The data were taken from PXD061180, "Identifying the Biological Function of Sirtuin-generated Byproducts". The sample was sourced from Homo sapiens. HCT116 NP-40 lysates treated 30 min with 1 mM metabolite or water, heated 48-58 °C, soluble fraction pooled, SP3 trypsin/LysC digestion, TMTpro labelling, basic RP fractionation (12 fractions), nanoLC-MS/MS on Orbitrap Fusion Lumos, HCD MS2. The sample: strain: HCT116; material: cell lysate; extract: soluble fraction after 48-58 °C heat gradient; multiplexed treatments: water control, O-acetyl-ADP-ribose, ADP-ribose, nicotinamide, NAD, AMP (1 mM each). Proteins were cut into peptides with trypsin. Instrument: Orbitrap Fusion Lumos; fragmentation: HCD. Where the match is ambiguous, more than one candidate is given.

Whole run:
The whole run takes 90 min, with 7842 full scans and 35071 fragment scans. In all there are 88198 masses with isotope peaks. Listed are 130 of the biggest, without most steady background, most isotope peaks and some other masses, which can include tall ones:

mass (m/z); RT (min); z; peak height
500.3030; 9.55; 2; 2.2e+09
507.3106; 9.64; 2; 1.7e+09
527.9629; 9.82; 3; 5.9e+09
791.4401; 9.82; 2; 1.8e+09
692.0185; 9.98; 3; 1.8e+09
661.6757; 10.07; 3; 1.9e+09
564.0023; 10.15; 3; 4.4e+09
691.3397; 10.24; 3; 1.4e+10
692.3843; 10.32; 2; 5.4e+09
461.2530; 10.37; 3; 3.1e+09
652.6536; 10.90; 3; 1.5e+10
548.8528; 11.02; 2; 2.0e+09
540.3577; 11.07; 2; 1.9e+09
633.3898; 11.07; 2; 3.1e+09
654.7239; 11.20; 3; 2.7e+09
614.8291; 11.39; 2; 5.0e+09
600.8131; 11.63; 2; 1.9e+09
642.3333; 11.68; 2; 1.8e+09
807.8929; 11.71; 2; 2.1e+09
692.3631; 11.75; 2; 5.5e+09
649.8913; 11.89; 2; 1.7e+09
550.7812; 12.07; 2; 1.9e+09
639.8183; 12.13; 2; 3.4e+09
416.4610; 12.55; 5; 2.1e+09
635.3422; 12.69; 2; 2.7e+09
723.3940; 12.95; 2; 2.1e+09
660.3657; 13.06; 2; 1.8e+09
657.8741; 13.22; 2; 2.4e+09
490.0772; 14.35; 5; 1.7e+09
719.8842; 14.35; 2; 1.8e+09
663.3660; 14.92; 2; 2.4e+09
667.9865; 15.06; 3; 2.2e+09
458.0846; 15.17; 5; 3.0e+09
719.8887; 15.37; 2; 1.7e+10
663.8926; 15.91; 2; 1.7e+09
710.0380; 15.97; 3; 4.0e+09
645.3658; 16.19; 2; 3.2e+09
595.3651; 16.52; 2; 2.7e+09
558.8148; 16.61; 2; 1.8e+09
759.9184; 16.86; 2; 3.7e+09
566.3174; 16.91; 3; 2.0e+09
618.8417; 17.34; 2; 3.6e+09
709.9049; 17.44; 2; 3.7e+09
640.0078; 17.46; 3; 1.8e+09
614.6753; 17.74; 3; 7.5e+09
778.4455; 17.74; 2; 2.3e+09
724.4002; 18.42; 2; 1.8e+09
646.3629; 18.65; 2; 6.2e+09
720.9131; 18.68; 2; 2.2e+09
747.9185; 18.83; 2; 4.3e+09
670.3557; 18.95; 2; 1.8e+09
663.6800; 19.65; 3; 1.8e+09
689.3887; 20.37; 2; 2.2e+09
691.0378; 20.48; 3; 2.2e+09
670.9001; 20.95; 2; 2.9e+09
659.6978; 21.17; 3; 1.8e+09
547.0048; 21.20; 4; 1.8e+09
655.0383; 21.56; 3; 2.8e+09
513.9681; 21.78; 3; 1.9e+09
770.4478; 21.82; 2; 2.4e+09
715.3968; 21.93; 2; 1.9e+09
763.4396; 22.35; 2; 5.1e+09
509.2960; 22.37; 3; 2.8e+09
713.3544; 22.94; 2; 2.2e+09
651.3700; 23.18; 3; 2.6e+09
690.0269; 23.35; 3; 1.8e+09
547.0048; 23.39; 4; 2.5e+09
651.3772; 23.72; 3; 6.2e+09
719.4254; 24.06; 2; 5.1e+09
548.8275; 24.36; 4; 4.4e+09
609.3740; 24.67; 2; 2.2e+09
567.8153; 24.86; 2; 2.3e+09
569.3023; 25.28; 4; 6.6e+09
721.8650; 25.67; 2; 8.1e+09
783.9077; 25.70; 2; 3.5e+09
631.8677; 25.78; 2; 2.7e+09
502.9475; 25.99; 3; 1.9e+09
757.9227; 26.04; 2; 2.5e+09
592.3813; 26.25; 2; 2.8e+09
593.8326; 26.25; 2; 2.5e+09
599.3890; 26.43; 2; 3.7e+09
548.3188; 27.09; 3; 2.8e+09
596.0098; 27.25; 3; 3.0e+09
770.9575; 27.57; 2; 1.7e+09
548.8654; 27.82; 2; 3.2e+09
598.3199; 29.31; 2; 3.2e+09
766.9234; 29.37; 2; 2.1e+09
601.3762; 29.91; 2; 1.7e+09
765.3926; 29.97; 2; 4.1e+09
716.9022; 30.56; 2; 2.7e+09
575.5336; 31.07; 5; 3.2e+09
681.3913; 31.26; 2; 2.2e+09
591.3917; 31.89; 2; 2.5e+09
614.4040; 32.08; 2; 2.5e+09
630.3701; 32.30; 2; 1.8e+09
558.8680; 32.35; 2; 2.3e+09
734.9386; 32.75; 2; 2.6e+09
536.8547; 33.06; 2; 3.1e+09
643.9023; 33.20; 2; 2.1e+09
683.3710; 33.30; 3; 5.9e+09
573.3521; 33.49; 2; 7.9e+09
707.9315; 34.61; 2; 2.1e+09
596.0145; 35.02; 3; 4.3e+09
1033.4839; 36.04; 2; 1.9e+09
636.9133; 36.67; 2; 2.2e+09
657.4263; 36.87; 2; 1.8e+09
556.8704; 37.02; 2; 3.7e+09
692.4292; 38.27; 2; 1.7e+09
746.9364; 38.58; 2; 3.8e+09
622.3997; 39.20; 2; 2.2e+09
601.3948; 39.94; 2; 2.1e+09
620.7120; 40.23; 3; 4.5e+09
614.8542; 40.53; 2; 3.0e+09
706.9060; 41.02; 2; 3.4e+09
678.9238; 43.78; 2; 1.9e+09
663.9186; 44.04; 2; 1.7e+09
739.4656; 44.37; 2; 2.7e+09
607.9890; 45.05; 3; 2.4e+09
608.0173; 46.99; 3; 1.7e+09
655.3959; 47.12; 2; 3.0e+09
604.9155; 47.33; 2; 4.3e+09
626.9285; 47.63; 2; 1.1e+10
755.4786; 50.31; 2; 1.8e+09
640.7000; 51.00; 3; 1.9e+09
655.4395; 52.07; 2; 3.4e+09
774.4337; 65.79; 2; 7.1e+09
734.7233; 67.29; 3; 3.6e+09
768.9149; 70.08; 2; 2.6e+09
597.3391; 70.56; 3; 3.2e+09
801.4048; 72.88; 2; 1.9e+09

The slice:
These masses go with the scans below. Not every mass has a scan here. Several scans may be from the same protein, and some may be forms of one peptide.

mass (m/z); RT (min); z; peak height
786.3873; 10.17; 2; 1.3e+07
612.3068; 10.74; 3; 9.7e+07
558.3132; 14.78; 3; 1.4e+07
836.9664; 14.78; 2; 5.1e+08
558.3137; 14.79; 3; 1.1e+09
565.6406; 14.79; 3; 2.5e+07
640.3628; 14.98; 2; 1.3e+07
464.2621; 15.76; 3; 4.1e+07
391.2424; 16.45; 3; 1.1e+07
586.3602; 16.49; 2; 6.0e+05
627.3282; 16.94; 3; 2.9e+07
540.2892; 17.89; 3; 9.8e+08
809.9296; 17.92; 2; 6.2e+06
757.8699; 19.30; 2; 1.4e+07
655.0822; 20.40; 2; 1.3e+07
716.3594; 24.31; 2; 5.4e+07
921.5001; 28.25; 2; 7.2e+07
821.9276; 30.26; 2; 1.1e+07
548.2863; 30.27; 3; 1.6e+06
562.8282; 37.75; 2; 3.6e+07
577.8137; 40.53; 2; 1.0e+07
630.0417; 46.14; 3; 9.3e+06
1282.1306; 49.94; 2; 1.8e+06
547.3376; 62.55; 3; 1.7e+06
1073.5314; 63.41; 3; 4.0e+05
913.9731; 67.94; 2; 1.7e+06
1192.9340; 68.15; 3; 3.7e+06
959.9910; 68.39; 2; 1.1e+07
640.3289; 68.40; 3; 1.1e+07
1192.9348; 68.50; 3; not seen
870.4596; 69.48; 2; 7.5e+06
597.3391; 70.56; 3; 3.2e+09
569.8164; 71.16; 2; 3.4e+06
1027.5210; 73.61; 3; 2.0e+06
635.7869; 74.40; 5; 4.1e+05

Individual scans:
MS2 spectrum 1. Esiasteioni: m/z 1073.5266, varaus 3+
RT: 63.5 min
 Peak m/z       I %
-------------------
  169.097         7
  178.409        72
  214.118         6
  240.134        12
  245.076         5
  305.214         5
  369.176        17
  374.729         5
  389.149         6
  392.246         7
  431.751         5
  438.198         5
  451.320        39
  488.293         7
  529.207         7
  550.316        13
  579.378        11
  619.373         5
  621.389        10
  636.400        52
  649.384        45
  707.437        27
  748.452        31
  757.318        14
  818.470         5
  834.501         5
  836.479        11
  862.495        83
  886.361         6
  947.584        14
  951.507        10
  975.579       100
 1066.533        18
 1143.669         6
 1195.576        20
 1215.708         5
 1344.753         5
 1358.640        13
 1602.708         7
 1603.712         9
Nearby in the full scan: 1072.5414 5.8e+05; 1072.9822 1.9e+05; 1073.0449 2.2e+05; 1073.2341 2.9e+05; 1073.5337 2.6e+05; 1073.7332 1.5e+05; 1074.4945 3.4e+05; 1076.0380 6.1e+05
Assignment: [+304.2071]-STGVVNIPAAEC[+57.0215]LDEYEDDEAGQK[+304.2071] 99%
From: PRKC apoptosis WT1 regulator protein (PAWR, Q96IZ0)
Annotated peaks:
975.58,b7
862.50,b6
636.40,y3
649.38,b4
451.32,y1
748.45,b5
707.44,y4
1195.58,y8
1066.53,y7
369.18,int. PAAE
947.58,a7
550.32,b3
1358.64,y9
240.13,int. PAA
579.38,y2
836.48,y5
951.51,y6
621.39,a4
1603.71,y11 isotope
1602.71,y11
529.21,int. PAAEC[+57.0215]
392.25,b1
169.10,int. PA
214.12,int. VN
1143.67,b9
389.15,int. C[+57.0215]LD
818.47,y5-H2O
619.37,y3-NH3
834.50,a6
245.08,int. DE
305.21,whole tag

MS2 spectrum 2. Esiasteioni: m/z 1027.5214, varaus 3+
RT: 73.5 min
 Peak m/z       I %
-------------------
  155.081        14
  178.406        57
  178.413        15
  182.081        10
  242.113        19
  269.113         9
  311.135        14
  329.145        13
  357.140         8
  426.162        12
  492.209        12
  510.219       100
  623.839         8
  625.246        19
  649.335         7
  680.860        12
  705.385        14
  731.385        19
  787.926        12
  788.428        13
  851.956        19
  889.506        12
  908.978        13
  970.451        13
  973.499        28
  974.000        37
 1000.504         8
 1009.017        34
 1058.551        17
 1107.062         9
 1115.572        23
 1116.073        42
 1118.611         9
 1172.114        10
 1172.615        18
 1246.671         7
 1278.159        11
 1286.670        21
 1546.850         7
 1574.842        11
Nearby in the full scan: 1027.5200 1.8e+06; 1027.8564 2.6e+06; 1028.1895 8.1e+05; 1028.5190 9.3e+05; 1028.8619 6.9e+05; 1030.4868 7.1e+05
Assignment: [+304.2071]-REDAITQQNTIQNEAVNLLDPGSSY 99%
From: PRKC apoptosis WT1 regulator protein (PAWR, Q96IZ0)
Annotated peaks:
510.22,y5
1116.07,b17 2+ isotope
974.00,b14 2+ isotope
1009.02,b15 2+
973.50,b14 2+
1115.57,b17 2+
242.11,int. PGS
731.39,b10 2+
625.25,y6
851.96,b12 2+
1172.62,b18 2+ isotope
1058.55,b16 2+
705.39,b3
155.08,int. PG
329.15,int. PGSS
908.98,b13 2+
788.43,b11 2+ isotope
889.51,b5
680.86,b9 2+
787.93,b11 2+
492.21,y5-H2O
1574.84,b11
1172.11,b18 2+
182.08,y1
1107.06,b17-NH3 2+
269.11,y2
1118.61,b7
357.14,int. DPGS
1000.50,b15-NH3 2+
623.84,b8 2+
1546.85,a11
1246.67,b8

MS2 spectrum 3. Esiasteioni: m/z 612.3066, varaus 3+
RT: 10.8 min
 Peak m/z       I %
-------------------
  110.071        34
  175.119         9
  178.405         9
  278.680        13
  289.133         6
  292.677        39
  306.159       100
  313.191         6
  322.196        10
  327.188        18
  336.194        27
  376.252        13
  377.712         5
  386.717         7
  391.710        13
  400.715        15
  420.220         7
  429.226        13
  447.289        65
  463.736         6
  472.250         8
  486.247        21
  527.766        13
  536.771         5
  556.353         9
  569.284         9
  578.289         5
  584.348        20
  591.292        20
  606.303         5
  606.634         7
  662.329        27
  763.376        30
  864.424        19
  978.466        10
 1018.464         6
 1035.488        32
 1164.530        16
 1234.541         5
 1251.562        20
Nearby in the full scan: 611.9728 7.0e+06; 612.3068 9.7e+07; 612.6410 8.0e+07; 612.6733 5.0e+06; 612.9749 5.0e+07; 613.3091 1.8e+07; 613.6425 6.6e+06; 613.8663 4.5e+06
Assignment: [+304.2071]-AAHSEGNTTAGLDMR 99%
From: T-complex protein 1 subunit beta (CCT2, P78371)
Annotated peaks:
306.16,y2
447.29,b2
292.68,b3 2+
110.07,imm(H)
1035.49,y10
763.38,y7
336.19,b4 2+
662.33,y6
486.25,b7 2+
1251.56,y12
591.29,y5
584.35,b3
864.42,y8
327.19,b4-H2O 2+
1164.53,y11
400.72,b5 2+
376.25,b1
429.23,b6 2+
527.77,b8-H2O 2+
391.71,b5-H2O 2+
978.47,y9
556.35,a3
175.12,y1
606.63,precursor-NH3 3+
420.22,b6-H2O 2+
1018.46,y10-NH3
289.13,y2-NH3
606.30,precursor-H2O 3+
1234.54,y12-NH3
536.77,b8 2+
578.29,b9-H2O 2+

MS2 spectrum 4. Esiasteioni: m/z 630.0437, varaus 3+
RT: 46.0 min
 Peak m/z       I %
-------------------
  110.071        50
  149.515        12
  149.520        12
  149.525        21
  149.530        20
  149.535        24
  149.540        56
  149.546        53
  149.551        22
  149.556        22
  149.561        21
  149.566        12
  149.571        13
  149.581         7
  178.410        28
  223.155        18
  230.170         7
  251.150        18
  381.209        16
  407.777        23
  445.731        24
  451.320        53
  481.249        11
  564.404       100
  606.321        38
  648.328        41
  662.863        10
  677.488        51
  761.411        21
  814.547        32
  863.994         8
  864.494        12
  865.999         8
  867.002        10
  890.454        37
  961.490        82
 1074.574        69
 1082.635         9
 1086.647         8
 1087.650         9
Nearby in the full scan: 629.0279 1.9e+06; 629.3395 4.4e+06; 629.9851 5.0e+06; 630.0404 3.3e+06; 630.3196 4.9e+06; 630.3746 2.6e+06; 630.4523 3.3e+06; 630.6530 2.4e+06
Assignment: [+304.2071]-GS[+27.9949]GNLEAIHIIK[+304.2071] 85%; or something else 15%
From: T-complex protein 1 subunit beta (CCT2, P78371)
Annotated peaks:
564.40,y2
961.49,b7
1074.57,b8
451.32,y1
677.49,y3
110.07,imm(H)
648.33,b4
606.32,b9 2+
890.45,b6
814.55,y4
407.78,y4 2+
761.41,b5
223.16,int. IH-CO
251.15,int. IH
662.86,b10 2+

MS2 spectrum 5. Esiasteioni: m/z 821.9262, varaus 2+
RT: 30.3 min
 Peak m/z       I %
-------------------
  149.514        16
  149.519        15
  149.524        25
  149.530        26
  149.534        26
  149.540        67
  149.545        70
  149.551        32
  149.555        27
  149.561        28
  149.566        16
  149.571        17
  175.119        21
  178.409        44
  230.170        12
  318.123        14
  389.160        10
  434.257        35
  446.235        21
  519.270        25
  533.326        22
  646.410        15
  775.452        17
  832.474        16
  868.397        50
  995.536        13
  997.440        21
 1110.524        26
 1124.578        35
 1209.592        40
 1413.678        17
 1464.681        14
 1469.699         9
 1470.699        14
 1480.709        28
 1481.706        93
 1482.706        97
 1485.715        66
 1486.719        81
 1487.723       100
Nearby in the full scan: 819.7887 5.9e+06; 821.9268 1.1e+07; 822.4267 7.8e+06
Assignment: [+304.2071]-EVIEGYEIAC[+57.0215]R 99%
From: T-complex protein 1 subunit theta (CCT8, P50990)
Annotated peaks:
868.40,y7
1209.59,y10
434.26,b1
1124.58,b7
1110.52,y9
519.27,y4
533.33,b2
175.12,y1
997.44,y8
775.45,b4
832.47,b5
646.41,b3
318.12,y2-NH3
995.54,b6
389.16,y3-NH3

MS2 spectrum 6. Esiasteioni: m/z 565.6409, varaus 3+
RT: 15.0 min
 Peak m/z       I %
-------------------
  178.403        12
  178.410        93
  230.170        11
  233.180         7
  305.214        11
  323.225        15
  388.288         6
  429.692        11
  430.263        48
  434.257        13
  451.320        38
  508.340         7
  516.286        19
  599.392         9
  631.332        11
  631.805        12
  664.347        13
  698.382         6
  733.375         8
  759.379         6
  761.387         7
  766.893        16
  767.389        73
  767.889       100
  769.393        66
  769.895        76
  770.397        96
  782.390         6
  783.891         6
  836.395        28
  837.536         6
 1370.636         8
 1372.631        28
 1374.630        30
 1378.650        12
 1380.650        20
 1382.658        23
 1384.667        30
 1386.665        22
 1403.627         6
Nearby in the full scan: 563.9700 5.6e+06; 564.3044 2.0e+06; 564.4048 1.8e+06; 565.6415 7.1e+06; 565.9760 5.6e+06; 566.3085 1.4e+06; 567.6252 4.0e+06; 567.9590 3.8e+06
Assignment: [+304.2071]-ETEGDVTSVK[+304.2071] and a sodium ion in place of a proton (+21.982 Da), position not fixed by the fragments 40%; or something else 60%
From: T-complex protein 1 subunit theta (CCT8, P50990), if the peptide is right
Annotated peaks:
451.32,y1
516.29,y7 2+
434.26,b1
664.35,b3
305.21,whole tag
631.33,y9 2+
837.54,y5

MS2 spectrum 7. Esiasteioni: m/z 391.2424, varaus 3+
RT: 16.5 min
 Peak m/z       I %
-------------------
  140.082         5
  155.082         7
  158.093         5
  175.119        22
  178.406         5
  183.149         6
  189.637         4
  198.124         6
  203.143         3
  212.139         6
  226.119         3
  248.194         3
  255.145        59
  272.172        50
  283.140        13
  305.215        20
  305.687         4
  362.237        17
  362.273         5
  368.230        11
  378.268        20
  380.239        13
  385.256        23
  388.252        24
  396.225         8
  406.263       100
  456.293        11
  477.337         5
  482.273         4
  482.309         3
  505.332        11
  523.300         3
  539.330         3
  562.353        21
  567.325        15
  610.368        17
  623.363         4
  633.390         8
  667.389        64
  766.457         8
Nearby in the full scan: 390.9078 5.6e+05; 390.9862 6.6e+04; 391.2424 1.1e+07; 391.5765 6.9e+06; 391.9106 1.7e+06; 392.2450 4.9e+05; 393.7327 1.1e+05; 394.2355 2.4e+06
Assignment: [+304.2071]-TVGAT[-18.0106]ALPR 90%
From: T-complex protein 1 subunit theta (CCT8, P50990)
Annotated peaks:
406.26,b1
667.39,y7
255.15,y2-NH3
272.17,y2
385.26,y3
175.12,y1
562.35,b3
378.27,a1
305.22,whole tag
610.37,y6
283.14,int. GAT[-18.0106]A
368.23,y3-NH3
456.29,y4
505.33,b2
633.39,b4
766.46,y8
155.08,int. AT[-18.0106]
158.09,y1-NH3
477.34,a2
305.69,y6 2+
226.12,int. AT[-18.0106]A
539.33,y5

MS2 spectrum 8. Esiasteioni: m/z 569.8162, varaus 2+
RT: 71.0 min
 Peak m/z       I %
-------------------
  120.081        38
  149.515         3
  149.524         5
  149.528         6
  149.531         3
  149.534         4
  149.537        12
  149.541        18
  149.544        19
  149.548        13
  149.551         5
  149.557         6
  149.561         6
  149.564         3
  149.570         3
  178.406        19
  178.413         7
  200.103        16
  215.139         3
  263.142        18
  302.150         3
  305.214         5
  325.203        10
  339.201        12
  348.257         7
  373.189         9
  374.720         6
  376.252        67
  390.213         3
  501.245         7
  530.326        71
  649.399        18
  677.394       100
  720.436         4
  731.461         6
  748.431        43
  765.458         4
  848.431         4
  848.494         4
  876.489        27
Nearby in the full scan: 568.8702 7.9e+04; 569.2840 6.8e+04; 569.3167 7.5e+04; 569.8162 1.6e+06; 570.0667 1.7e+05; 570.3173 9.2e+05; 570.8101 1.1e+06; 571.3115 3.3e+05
Assignment: [+304.2071]-APGFAQML 98%
From: T-complex protein 1 subunit theta (CCT8, P50990)
Annotated peaks:
677.39,b4
530.33,b3
376.25,b1
748.43,b5
120.08,imm(F)
876.49,b6
649.40,a4
263.14,y2
200.10,int. AQ
373.19,y3-H2O
501.25,int. PGFAQ
348.26,a1
305.21,whole tag
848.49,a6
720.44,a5
302.15,int. PGF

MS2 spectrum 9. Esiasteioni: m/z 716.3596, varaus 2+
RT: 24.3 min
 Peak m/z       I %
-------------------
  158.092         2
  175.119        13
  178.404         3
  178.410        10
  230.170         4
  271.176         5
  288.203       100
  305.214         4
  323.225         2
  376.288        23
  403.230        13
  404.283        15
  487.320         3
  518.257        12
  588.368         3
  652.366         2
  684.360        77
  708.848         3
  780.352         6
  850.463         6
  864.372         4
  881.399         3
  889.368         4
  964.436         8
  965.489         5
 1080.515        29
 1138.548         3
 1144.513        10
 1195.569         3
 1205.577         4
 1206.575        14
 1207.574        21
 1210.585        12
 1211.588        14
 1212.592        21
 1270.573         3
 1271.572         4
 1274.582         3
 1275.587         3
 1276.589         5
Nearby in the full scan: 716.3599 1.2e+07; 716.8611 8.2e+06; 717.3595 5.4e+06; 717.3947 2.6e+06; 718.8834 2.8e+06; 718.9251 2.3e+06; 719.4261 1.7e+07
Assignment: [+304.2071]-VM[+15.9949]TFDDDIR 99%
From: Armadillo repeat-containing protein 6 (ARMC6, Q6NXE6)
Annotated peaks:
288.20,y2
684.36,precursor-CH4SO 2+
1080.52,b7-CH4SO
376.29,a1
404.28,b1
175.12,y1
403.23,y3
518.26,y4
1144.51,b7
964.44,y8-CH4SO
780.35,y6
850.46,b5-CH4SO
965.49,b6-CH4SO
271.18,y2-NH3
864.37,y7-NH3
305.21,whole tag
881.40,y7
588.37,b3-CH4SO
487.32,b2-CH4SO
652.37,b3
158.09,y1-NH3

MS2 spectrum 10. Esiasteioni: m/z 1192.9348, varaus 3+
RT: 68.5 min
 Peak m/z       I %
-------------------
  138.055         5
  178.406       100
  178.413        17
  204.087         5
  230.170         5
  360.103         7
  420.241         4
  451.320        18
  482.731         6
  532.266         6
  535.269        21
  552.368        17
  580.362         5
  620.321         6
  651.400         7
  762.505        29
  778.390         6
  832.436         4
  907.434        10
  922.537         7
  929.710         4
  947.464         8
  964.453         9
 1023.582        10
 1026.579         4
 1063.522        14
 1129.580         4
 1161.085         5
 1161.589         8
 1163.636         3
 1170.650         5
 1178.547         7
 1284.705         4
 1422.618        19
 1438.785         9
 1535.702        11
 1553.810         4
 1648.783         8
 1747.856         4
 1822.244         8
Assignment: [+304.2071]-EADGTEGVDEDIIVTQSQTNFTC[+57.0215]PITK[+304.2071] 99%
From: E3 SUMO-protein ligase NSE2 (NSMCE2, Q96MF7)
Annotated peaks:
762.51,y4
1422.62,b11
451.32,y1
552.37,y2
1063.52,b8
1535.70,b12
1023.58,y6
907.43,b6
964.45,b7
1648.78,b13
922.54,y5
1178.55,b9
360.10,int. DED
778.39,b5
620.32,b3
1170.65,y7
1747.86,b14
1284.71,y8

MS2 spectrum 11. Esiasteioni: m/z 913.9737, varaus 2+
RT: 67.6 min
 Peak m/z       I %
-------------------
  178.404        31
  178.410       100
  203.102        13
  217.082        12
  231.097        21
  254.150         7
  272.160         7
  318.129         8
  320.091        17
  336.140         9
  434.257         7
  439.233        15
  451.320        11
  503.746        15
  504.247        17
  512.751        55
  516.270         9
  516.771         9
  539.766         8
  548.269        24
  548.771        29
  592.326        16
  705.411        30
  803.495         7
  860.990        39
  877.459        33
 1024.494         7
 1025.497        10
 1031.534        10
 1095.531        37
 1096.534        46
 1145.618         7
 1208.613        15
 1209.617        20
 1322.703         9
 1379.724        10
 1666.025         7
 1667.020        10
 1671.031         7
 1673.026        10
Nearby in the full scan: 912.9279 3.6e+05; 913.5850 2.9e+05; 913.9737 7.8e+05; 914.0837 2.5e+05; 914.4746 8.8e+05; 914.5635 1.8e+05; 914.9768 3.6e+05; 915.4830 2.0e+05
Assignment: [+304.2071]-EGTIGDM[+15.9949]AILGITES 99%
From: T-complex protein 1 subunit beta (CCT2, P78371)
Annotated peaks:
1096.53,b8 isotope
1095.53,b8
877.46,b6
705.41,b4
1209.62,b9 isotope
320.09,int. GDM[+15.9949]
592.33,b3
1208.61,b9
217.08,y2-H2O
1031.53,b8-CH4SO
336.14,y3
318.13,y3-H2O
272.16,int. GTI
1024.49,b7
434.26,b1
254.15,int. GTI-H2O

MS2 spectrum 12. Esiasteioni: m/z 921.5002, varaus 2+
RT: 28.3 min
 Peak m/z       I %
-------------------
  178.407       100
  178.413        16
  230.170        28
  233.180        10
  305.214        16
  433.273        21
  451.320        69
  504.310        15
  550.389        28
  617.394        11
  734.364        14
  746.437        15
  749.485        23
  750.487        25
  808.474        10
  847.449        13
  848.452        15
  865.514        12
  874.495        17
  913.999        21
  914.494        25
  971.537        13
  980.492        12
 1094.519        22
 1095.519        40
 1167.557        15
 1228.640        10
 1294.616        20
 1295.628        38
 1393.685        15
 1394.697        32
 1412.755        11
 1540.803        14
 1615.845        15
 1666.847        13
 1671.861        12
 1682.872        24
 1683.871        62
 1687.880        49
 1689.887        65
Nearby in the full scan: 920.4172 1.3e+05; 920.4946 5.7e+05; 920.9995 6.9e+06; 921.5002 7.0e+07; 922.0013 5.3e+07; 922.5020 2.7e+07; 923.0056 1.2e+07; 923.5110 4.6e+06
Assignment: [+304.2071]-GEENLMDAQVK[+304.2071] 90%
From: T-complex protein 1 subunit theta (CCT8, P50990)
Annotated peaks:
451.32,y1
550.39,y2
749.49,y4
305.21,whole tag
734.36,b4
847.45,b5

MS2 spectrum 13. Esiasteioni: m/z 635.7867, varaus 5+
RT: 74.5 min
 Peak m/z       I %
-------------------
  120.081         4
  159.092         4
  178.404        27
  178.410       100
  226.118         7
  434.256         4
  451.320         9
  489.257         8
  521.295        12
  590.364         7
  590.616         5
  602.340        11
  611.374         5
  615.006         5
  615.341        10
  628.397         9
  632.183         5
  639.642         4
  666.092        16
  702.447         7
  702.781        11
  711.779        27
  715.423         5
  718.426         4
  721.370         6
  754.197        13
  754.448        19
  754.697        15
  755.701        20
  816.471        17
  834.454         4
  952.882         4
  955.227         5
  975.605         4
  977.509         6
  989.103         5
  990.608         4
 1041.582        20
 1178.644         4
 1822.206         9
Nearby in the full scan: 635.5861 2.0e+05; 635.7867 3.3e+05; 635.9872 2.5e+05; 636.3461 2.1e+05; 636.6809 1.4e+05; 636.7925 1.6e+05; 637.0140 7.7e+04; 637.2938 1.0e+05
Assignment: [+304.2071]-EAESLIAK[+304.2071]K[+304.2071]IHPQTIIAGWR via the M+1 peak 99%
From: T-complex protein 1 subunit beta (CCT2, P78371)
Annotated peaks:
711.78,b11 3+
1041.58,y9
816.47,y7
666.09,b10 3+
521.30,y9 2+
602.34,y5
628.40,b9 3+
489.26,y4
721.37,b4
715.42,y6
632.18,precursor-NH3 5+
159.09,imm(W)
434.26,b1
1178.64,y10
834.45,b5

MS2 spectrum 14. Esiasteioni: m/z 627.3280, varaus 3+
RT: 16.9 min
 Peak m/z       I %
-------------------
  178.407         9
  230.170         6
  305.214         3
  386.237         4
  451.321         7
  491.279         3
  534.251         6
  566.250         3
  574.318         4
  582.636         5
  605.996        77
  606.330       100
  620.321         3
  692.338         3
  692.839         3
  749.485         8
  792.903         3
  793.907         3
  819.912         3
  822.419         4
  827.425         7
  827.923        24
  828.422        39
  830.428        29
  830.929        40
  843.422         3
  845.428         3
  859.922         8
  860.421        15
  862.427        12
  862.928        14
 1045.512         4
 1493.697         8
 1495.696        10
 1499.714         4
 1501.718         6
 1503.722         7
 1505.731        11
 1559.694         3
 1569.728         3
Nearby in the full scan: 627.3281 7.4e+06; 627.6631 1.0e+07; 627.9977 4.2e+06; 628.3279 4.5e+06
Assignment: [+304.2071]-GEENLM[+15.9949]DAQVK[+304.2071] plus a sodium ion in place of a proton (+21.982 Da), site not determined 35%; or something else 65%
From: T-complex protein 1 subunit theta (CCT8, P50990), if the peptide is right
Annotated peaks:
606.33,precursor-CH4SO 3+ isotope
606.00,precursor-CH4SO 3+
830.43,b5-NH3
749.49,y4
451.32,y1
1501.72,y10-NH3
305.21,whole tag
620.32,b3
491.28,b2

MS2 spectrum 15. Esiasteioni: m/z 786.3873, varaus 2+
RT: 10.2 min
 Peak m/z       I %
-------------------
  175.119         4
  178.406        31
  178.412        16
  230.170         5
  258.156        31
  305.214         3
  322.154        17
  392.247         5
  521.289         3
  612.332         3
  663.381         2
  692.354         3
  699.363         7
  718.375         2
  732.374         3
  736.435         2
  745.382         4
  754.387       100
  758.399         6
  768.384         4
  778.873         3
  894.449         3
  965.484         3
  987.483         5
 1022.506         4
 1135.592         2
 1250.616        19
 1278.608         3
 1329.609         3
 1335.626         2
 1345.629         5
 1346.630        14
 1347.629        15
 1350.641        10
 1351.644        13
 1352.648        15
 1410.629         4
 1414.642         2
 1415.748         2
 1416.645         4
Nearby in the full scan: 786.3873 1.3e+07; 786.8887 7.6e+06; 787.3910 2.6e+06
Assignment: [+304.2071]-SEGNTTAGLDM[+15.9949]R 99%
From: T-complex protein 1 subunit beta (CCT2, P78371)
Annotated peaks:
754.39,precursor-CH4SO 2+
258.16,y2-CH4SO
1250.62,b10
322.15,y2
987.48,y10-CH4SO
392.25,b1
1022.51,b8
175.12,y1
305.21,whole tag
965.48,b7
894.45,b6
521.29,b2
692.35,b4
1135.59,b9

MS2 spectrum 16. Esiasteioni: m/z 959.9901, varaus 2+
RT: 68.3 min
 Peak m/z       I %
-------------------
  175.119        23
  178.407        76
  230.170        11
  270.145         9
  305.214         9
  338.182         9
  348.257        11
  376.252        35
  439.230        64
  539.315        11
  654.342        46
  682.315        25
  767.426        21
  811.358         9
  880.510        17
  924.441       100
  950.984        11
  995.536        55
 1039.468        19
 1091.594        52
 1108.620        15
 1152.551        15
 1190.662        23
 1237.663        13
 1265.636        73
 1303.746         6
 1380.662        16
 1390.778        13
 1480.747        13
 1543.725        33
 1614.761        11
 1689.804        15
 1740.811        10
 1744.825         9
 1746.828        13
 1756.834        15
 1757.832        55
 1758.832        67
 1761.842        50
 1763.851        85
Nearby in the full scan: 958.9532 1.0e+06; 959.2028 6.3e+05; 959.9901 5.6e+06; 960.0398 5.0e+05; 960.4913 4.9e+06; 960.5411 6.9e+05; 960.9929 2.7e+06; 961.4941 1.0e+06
Assignment: [+304.2071]-AYDLLDIEQDTYR 99%
From: Syntaxin-binding protein 2 (STXBP2, Q15833)
Annotated peaks:
924.44,y7
1265.64,y10
439.23,y3
995.54,b6
654.34,b3
376.25,b1
1543.73,y12
682.32,y5
175.12,y1
767.43,b4
1039.47,y8
880.51,b5
1380.66,y11
1108.62,b7
1152.55,y9
1480.75,b10
1237.66,b8
950.98,precursor-H2O 2+
539.32,b2
348.26,a1
305.21,whole tag
811.36,y6
338.18,y2

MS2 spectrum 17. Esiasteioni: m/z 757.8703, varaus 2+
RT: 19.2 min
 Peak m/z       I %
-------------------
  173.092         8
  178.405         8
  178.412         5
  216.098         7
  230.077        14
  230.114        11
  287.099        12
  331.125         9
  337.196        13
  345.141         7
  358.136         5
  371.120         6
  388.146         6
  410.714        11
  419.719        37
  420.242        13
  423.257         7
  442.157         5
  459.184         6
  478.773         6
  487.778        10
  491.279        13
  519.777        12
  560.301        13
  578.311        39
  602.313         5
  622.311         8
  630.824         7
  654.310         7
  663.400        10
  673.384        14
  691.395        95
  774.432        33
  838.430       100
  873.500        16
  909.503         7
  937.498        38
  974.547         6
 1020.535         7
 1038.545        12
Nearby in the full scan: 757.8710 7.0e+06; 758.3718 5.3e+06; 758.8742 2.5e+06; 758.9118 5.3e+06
Assignment: [+304.2071]-DASLM[+15.9949]VTNDGAT 99%
From: T-complex protein 1 subunit beta (CCT2, P78371)
Annotated peaks:
838.43,b5
691.40,b4
578.31,b3
937.50,b6
774.43,b5-CH4SO
873.50,b6-CH4SO
673.38,b4-H2O
230.08,int. ND
420.24,b1
560.30,b3-H2O
491.28,b2
287.10,int. NDG
1038.55,b7
230.11,y3-H2O
663.40,a4
331.13,int. TND
173.09,y2-H2O
909.50,a6
345.14,y4-H2O
1020.54,b7-H2O
216.10,int. TN
459.18,y5-H2O
388.15,int. TNDG
974.55,b7-CH4SO
358.14,int. NDGA

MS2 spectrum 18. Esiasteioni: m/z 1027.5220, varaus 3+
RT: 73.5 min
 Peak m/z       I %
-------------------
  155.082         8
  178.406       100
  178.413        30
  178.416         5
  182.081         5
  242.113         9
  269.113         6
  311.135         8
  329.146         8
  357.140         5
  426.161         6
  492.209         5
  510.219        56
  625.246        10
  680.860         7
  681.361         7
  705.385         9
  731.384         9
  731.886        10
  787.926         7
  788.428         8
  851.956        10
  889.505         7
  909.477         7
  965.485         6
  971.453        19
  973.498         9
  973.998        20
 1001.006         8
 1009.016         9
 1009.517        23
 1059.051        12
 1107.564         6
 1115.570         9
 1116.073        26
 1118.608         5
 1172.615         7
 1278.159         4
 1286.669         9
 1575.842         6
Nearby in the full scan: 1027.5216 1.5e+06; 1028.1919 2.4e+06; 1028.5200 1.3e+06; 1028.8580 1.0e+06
The same precursor as scan 2 and at about the same time. Shared peaks include that scan's b12 2+, b14 2+, b15 2+, b17 2+, y1, y2, y5 and y6.
Assignment: [+304.2071]-REDAITQQNTIQNEAVNLLDPGSSY 99%
From: PRKC apoptosis WT1 regulator protein (PAWR, Q96IZ0)
Annotated peaks:
510.22,y5
974.00,b14 2+ isotope
625.25,y6
731.89,b10 2+ isotope
851.96,b12 2+
1115.57,b17 2+
973.50,b14 2+
242.11,int. PGS
731.38,b10 2+
1009.02,b15 2+
705.39,b3
329.15,int. PGSS
788.43,b11 2+ isotope
681.36,b9 2+ isotope
787.93,b11 2+
889.51,b5
680.86,b9 2+
269.11,y2
492.21,y5-H2O
1118.61,b7
182.08,y1
357.14,int. DPGS

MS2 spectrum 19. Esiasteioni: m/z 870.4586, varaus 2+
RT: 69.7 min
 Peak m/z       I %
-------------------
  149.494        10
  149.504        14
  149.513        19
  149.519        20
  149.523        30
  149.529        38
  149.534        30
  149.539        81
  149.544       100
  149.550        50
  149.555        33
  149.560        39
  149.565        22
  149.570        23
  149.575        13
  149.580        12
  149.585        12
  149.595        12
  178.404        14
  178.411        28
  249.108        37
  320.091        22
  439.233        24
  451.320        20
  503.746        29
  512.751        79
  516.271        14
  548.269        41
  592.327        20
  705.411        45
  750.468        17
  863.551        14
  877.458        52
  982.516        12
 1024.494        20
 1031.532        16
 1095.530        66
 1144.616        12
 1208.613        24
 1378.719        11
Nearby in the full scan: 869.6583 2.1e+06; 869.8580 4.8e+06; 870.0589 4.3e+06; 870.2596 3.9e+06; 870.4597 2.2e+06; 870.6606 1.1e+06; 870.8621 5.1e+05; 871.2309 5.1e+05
Relative to scan 11, the neutral mass is about 87.03 Da lighter. Recurring here: that scan's b3, b4, b6, b7, b8 and b9. Shifted by that mass: scan 11's y3 to 249.11 (y2 here).
Assignment: [+304.2071]-EGTIGDM[+15.9949]AILGITE 99%
From: T-complex protein 1 subunit beta (CCT2, P78371)
Annotated peaks:
1095.53,b8
877.46,b6
705.41,b4
249.11,y2
1208.61,b9
320.09,int. GDM[+15.9949]
1024.49,b7
592.33,b3
1031.53,b8-CH4SO
1144.62,b9-CH4SO
1378.72,b11

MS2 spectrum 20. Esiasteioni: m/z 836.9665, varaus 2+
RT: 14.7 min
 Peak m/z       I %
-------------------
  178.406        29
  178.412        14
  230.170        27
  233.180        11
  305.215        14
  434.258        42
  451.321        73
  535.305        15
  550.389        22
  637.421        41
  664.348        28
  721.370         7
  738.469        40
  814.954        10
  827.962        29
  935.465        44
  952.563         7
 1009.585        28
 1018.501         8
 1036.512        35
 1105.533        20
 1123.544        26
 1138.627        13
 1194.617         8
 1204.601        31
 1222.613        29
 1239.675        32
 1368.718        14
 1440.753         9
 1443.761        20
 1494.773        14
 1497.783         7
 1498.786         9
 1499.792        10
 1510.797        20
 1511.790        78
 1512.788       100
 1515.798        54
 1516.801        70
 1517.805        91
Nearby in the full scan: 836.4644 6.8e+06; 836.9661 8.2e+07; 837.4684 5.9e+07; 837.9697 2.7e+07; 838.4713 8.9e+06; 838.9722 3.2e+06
Assignment: [+304.2071]-ETEGDVTSVK[+304.2071] 99%
From: T-complex protein 1 subunit theta (CCT8, P50990)
Annotated peaks:
451.32,y1
935.47,b6
434.26,b1
637.42,y3
738.47,y4
1036.51,b7
1239.68,y9
1204.60,b9-H2O
1222.61,b9
827.96,precursor-H2O 2+
1009.59,y7
664.35,b3
1123.54,b8
550.39,y2
1105.53,b8-H2O
535.31,b2
305.22,whole tag
1138.63,y8
1194.62,a9
1018.50,b7-H2O
952.56,y6
721.37,b4

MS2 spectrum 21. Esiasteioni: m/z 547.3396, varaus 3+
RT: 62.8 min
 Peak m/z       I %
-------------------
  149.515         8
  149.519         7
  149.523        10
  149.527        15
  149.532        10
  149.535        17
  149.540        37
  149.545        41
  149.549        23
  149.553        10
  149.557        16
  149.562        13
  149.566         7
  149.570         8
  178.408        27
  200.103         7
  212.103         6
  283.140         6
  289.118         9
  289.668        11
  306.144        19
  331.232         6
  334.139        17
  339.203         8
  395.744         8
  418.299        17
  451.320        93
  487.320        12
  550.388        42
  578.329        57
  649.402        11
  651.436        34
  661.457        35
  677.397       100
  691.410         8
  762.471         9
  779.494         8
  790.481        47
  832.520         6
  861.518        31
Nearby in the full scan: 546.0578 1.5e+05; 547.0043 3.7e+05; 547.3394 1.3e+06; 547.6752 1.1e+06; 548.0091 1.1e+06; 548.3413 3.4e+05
Assignment: [+304.2071]-LC[+57.0215]VLAQTVK[+304.2071] 99%
From: T-complex protein 1 subunit beta (CCT2, P78371)
Annotated peaks:
677.40,b3
451.32,y1
578.33,b2
790.48,b4
550.39,y2
651.44,y3
861.52,b5
418.30,b1
649.40,a3
762.47,y4-NH3
779.49,y4
200.10,int. AQ
832.52,y5-H2O

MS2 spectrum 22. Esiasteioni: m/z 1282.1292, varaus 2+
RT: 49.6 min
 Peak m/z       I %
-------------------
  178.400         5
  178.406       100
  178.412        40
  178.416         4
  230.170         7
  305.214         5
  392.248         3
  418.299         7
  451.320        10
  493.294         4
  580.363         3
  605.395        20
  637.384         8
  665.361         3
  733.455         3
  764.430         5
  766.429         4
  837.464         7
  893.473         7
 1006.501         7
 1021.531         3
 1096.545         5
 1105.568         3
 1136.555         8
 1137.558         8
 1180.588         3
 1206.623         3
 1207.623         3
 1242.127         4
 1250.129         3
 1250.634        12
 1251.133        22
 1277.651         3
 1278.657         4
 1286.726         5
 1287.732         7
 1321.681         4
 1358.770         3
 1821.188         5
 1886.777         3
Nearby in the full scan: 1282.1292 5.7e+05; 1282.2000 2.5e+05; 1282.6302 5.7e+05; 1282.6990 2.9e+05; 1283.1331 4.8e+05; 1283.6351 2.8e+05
Assignment: [+304.2071]-LC[+57.0215]SVEQDLAM[+15.9949]GSDAEGEK[+304.2071] 99%
From: Syntaxin-binding protein 2 (STXBP2, Q15833)
Annotated peaks:
451.32,y1
637.38,y3
1137.56,b7 isotope
1136.56,b7
837.46,y5
418.30,b1
893.47,b5
764.43,b4
305.21,whole tag
1096.55,y8
766.43,y4
665.36,b3
1250.13,precursor-CH4SO 2+
1021.53,b6
580.36,y2
Likely interfering peptide: [+304.2071]-STPTAEDVTAPLVDEGAPGK[+304.2071] (2+, m/z 1282.19): b2 493.29, y3 605.40, y5 733.46, b7 1006.50, b8 1105.57, b9 1206.62, b10 1277.65, y10 1286.73

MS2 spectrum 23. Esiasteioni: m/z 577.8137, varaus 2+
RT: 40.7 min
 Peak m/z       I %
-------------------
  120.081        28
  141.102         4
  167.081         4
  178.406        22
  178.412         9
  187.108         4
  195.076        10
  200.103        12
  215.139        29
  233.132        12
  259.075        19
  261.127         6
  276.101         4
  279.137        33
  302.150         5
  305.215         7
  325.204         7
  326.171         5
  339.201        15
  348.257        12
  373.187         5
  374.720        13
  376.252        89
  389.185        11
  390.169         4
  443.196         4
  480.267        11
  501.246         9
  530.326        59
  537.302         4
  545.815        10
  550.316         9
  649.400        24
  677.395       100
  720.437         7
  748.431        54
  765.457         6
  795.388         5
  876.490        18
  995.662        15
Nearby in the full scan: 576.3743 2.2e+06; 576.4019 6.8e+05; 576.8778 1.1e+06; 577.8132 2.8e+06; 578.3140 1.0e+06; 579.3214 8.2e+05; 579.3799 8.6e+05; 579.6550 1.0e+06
Against scan 8, this peptide measures about 16.00 Da heavier. Recurring here: scan 8's b1, b3, b4, b5 and b6. Shifted by that mass: scan 8's y2 to 279.14.
Assignment: [+304.2071]-APGFAQM[+15.9949]L 99%
From: T-complex protein 1 subunit theta (CCT8, P50990)
Annotated peaks:
677.40,b4
376.25,b1
530.33,b3
748.43,b5
279.14,y2
215.14,y2-CH4SO
120.08,imm(F)
649.40,a4
876.49,b6
200.10,int. AQ
348.26,a1
389.19,y3-H2O
545.82,precursor-CH4SO 2+
501.25,int. PGFAQ
720.44,a5
305.22,whole tag
261.13,y2-H2O
373.19,int. PGFA
302.15,int. PGF
276.10,int. QM[+15.9949]
390.17,y3-NH3

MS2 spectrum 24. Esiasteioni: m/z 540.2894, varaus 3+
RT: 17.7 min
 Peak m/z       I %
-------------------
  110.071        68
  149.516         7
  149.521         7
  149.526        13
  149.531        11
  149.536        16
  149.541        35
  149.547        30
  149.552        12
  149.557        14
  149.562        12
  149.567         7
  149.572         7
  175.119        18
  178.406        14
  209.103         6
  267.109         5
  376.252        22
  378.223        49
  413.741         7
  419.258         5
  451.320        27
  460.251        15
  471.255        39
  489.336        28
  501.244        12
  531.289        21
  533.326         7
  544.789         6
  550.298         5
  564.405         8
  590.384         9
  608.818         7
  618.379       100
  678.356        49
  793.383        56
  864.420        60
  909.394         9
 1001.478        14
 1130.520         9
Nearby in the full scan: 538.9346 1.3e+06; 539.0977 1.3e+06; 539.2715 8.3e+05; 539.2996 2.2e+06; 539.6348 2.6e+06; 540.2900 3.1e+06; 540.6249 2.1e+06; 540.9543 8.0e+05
Assignment: [+304.2071]-AIEHADFAGVER 99%
From: T-complex protein 1 subunit beta (CCT2, P78371)
Annotated peaks:
618.38,b3
110.07,imm(H)
864.42,y8
793.38,y7
378.22,b4 2+
678.36,y6
471.26,b6 2+
489.34,b2
376.25,b1
531.29,y5
175.12,y1
460.25,y4
1001.48,y9
501.24,y9 2+
1130.52,y10
590.38,a3
608.82,b9 2+
413.74,b5 2+
544.79,b7 2+
209.10,int. HA
267.11,int. EH

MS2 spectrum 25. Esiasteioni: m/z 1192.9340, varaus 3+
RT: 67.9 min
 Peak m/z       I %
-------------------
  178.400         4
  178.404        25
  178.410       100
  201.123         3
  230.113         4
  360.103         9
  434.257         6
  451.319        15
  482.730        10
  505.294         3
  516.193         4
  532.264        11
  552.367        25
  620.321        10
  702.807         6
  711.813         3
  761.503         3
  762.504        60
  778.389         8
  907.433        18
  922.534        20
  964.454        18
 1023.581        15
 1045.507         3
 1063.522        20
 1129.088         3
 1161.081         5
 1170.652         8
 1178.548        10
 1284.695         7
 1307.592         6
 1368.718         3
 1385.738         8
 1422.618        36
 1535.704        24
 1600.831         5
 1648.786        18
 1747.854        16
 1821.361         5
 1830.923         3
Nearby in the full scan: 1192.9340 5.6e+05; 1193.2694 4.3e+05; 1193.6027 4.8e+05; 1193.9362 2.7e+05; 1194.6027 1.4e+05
The same precursor as scan 10. Shared peaks include that scan's b14, y1, y2, y4, y5, y6, y7 and y8.
Assignment: [+304.2071]-EADGTEGVDEDIIVTQSQTNFTC[+57.0215]PITK[+304.2071] 99%
From: E3 SUMO-protein ligase NSE2 (NSMCE2, Q96MF7)
Annotated peaks:
762.50,y4
1422.62,b11
552.37,y2
1535.70,b12
922.53,y5
1063.52,b8
907.43,b6
1648.79,b13
964.45,b7
1747.85,b14
1023.58,y6
451.32,y1
1178.55,b9
620.32,b3
360.10,int. DED
1385.74,y9
1170.65,y7
778.39,b5
1284.70,y8
434.26,b1
1307.59,b10
1600.83,y11
230.11,int. TQ
505.29,b2
201.12,int. VT
1368.72,y9-NH3
1045.51,b8-H2O

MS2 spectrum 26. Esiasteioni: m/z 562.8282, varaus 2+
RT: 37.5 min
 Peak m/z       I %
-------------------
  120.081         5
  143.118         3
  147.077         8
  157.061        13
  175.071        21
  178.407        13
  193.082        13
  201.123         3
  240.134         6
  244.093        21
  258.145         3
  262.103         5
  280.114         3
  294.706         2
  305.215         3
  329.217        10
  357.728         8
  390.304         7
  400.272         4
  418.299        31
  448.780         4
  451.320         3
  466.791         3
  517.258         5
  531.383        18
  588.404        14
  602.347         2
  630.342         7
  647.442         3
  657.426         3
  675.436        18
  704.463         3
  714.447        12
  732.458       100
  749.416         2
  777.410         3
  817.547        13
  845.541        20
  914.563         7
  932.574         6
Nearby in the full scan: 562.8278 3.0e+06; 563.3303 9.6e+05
Assignment: [+304.2071]-ILGSGISSS 99%
From: T-complex protein 1 subunit theta (CCT8, P50990)
Annotated peaks:
732.46,b5
418.30,b1
175.07,y2-H2O
845.54,b6
531.38,b2
675.44,b4
588.40,b3
193.08,y2
817.55,a6
714.45,b5-H2O
390.30,a1
914.56,b7-H2O
240.13,int. LGS-H2O
932.57,b7
262.10,y3-H2O
704.46,a5
305.22,whole tag
280.11,y3
657.43,b4-H2O
647.44,a4
201.12,int. IS
258.15,int. LGS

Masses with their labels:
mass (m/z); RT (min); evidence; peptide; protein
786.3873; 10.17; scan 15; [+304.2071]-SEGNTTAGLDM[+15.9949]R; CCT2
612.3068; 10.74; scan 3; [+304.2071]-AAHSEGNTTAGLDMR; CCT2
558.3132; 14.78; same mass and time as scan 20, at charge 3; [+304.2071]-ETEGDVTSVK[+304.2071]; CCT8
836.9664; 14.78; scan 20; [+304.2071]-ETEGDVTSVK[+304.2071]; CCT8
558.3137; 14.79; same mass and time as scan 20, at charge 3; [+304.2071]-ETEGDVTSVK[+304.2071]; CCT8
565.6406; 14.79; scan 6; [+304.2071]-ETEGDVTSVK[+304.2071] and a sodium ion in place of a proton (+21.982 Da), position not fixed by the fragments (only a guess); CCT8, if the peptide is right
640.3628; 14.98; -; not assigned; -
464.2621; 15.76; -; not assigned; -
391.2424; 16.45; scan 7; [+304.2071]-TVGAT[-18.0106]ALPR; CCT8
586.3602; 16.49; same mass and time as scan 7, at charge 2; [+304.2071]-TVGAT[-18.0106]ALPR; CCT8
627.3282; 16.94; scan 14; [+304.2071]-GEENLM[+15.9949]DAQVK[+304.2071] with a sodium ion in place of a proton (+21.982 Da) (unlocalised) (only a guess); CCT8, if the peptide is right
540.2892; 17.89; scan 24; [+304.2071]-AIEHADFAGVER; CCT2
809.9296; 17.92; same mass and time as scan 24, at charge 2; [+304.2071]-AIEHADFAGVER; CCT2
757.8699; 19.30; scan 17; [+304.2071]-DASLM[+15.9949]VTNDGAT; CCT2
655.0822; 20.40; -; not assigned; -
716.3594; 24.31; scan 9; [+304.2071]-VM[+15.9949]TFDDDIR; ARMC6
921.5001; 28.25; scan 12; [+304.2071]-GEENLMDAQVK[+304.2071]; CCT8
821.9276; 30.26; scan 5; [+304.2071]-EVIEGYEIAC[+57.0215]R; CCT8
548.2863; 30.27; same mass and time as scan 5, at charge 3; [+304.2071]-EVIEGYEIAC[+57.0215]R; CCT8
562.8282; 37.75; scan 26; [+304.2071]-ILGSGISSS; CCT8
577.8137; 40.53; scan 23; [+304.2071]-APGFAQM[+15.9949]L; CCT8
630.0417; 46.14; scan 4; [+304.2071]-GS[+27.9949]GNLEAIHIIK[+304.2071]; CCT2
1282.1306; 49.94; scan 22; [+304.2071]-LC[+57.0215]SVEQDLAM[+15.9949]GSDAEGEK[+304.2071]; STXBP2
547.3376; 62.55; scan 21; [+304.2071]-LC[+57.0215]VLAQTVK[+304.2071]; CCT2
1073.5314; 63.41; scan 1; [+304.2071]-STGVVNIPAAEC[+57.0215]LDEYEDDEAGQK[+304.2071]; PAWR
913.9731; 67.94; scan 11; [+304.2071]-EGTIGDM[+15.9949]AILGITES; CCT2
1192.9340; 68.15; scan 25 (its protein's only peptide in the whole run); [+304.2071]-EADGTEGVDEDIIVTQSQTNFTC[+57.0215]PITK[+304.2071]; NSMCE2 (rests on one peptide)
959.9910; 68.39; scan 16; [+304.2071]-AYDLLDIEQDTYR; STXBP2
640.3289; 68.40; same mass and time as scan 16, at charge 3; [+304.2071]-AYDLLDIEQDTYR; STXBP2
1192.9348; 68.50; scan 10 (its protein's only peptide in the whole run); [+304.2071]-EADGTEGVDEDIIVTQSQTNFTC[+57.0215]PITK[+304.2071]; NSMCE2 (rests on one peptide)
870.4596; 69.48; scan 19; [+304.2071]-EGTIGDM[+15.9949]AILGITE; CCT2
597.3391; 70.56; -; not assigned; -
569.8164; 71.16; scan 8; [+304.2071]-APGFAQML; CCT8
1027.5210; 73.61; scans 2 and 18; [+304.2071]-REDAITQQNTIQNEAVNLLDPGSSY; PAWR
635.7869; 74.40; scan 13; [+304.2071]-EAESLIAK[+304.2071]K[+304.2071]IHPQTIIAGWR via the M+1 peak; CCT2

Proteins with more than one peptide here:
- Scans 1, 2 and 18: 2 peptides of PRKC apoptosis WT1 regulator protein (PAWR, Q96IZ0). These scans cover residues 162-185 and 189-213 of its 340 residues.
- Scans 3, 4, 11, 13, 15, 17, 19, 21 and 24: 9 peptides of T-complex protein 1 subunit beta (CCT2, P78371). These scans cover residues 58-69, 112-131, 192-203, 311-322, 394-402 and 467-496 of its 535 residues.
- Scans 5, 7, 8, 12, 20, 23 and 26: 6 peptides of T-complex protein 1 subunit theta (CCT8, P50990). These scans cover residues 8-15, 127-137, 207-215, 226-235, 271-281 and 327-335 of its 548 residues. Scans 6 and 14 may belong here too.
- Scans 16 and 22: 2 peptides of Syntaxin-binding protein 2 (STXBP2, Q15833). These scans cover residues 253-265 and 364-381 of its 593 residues.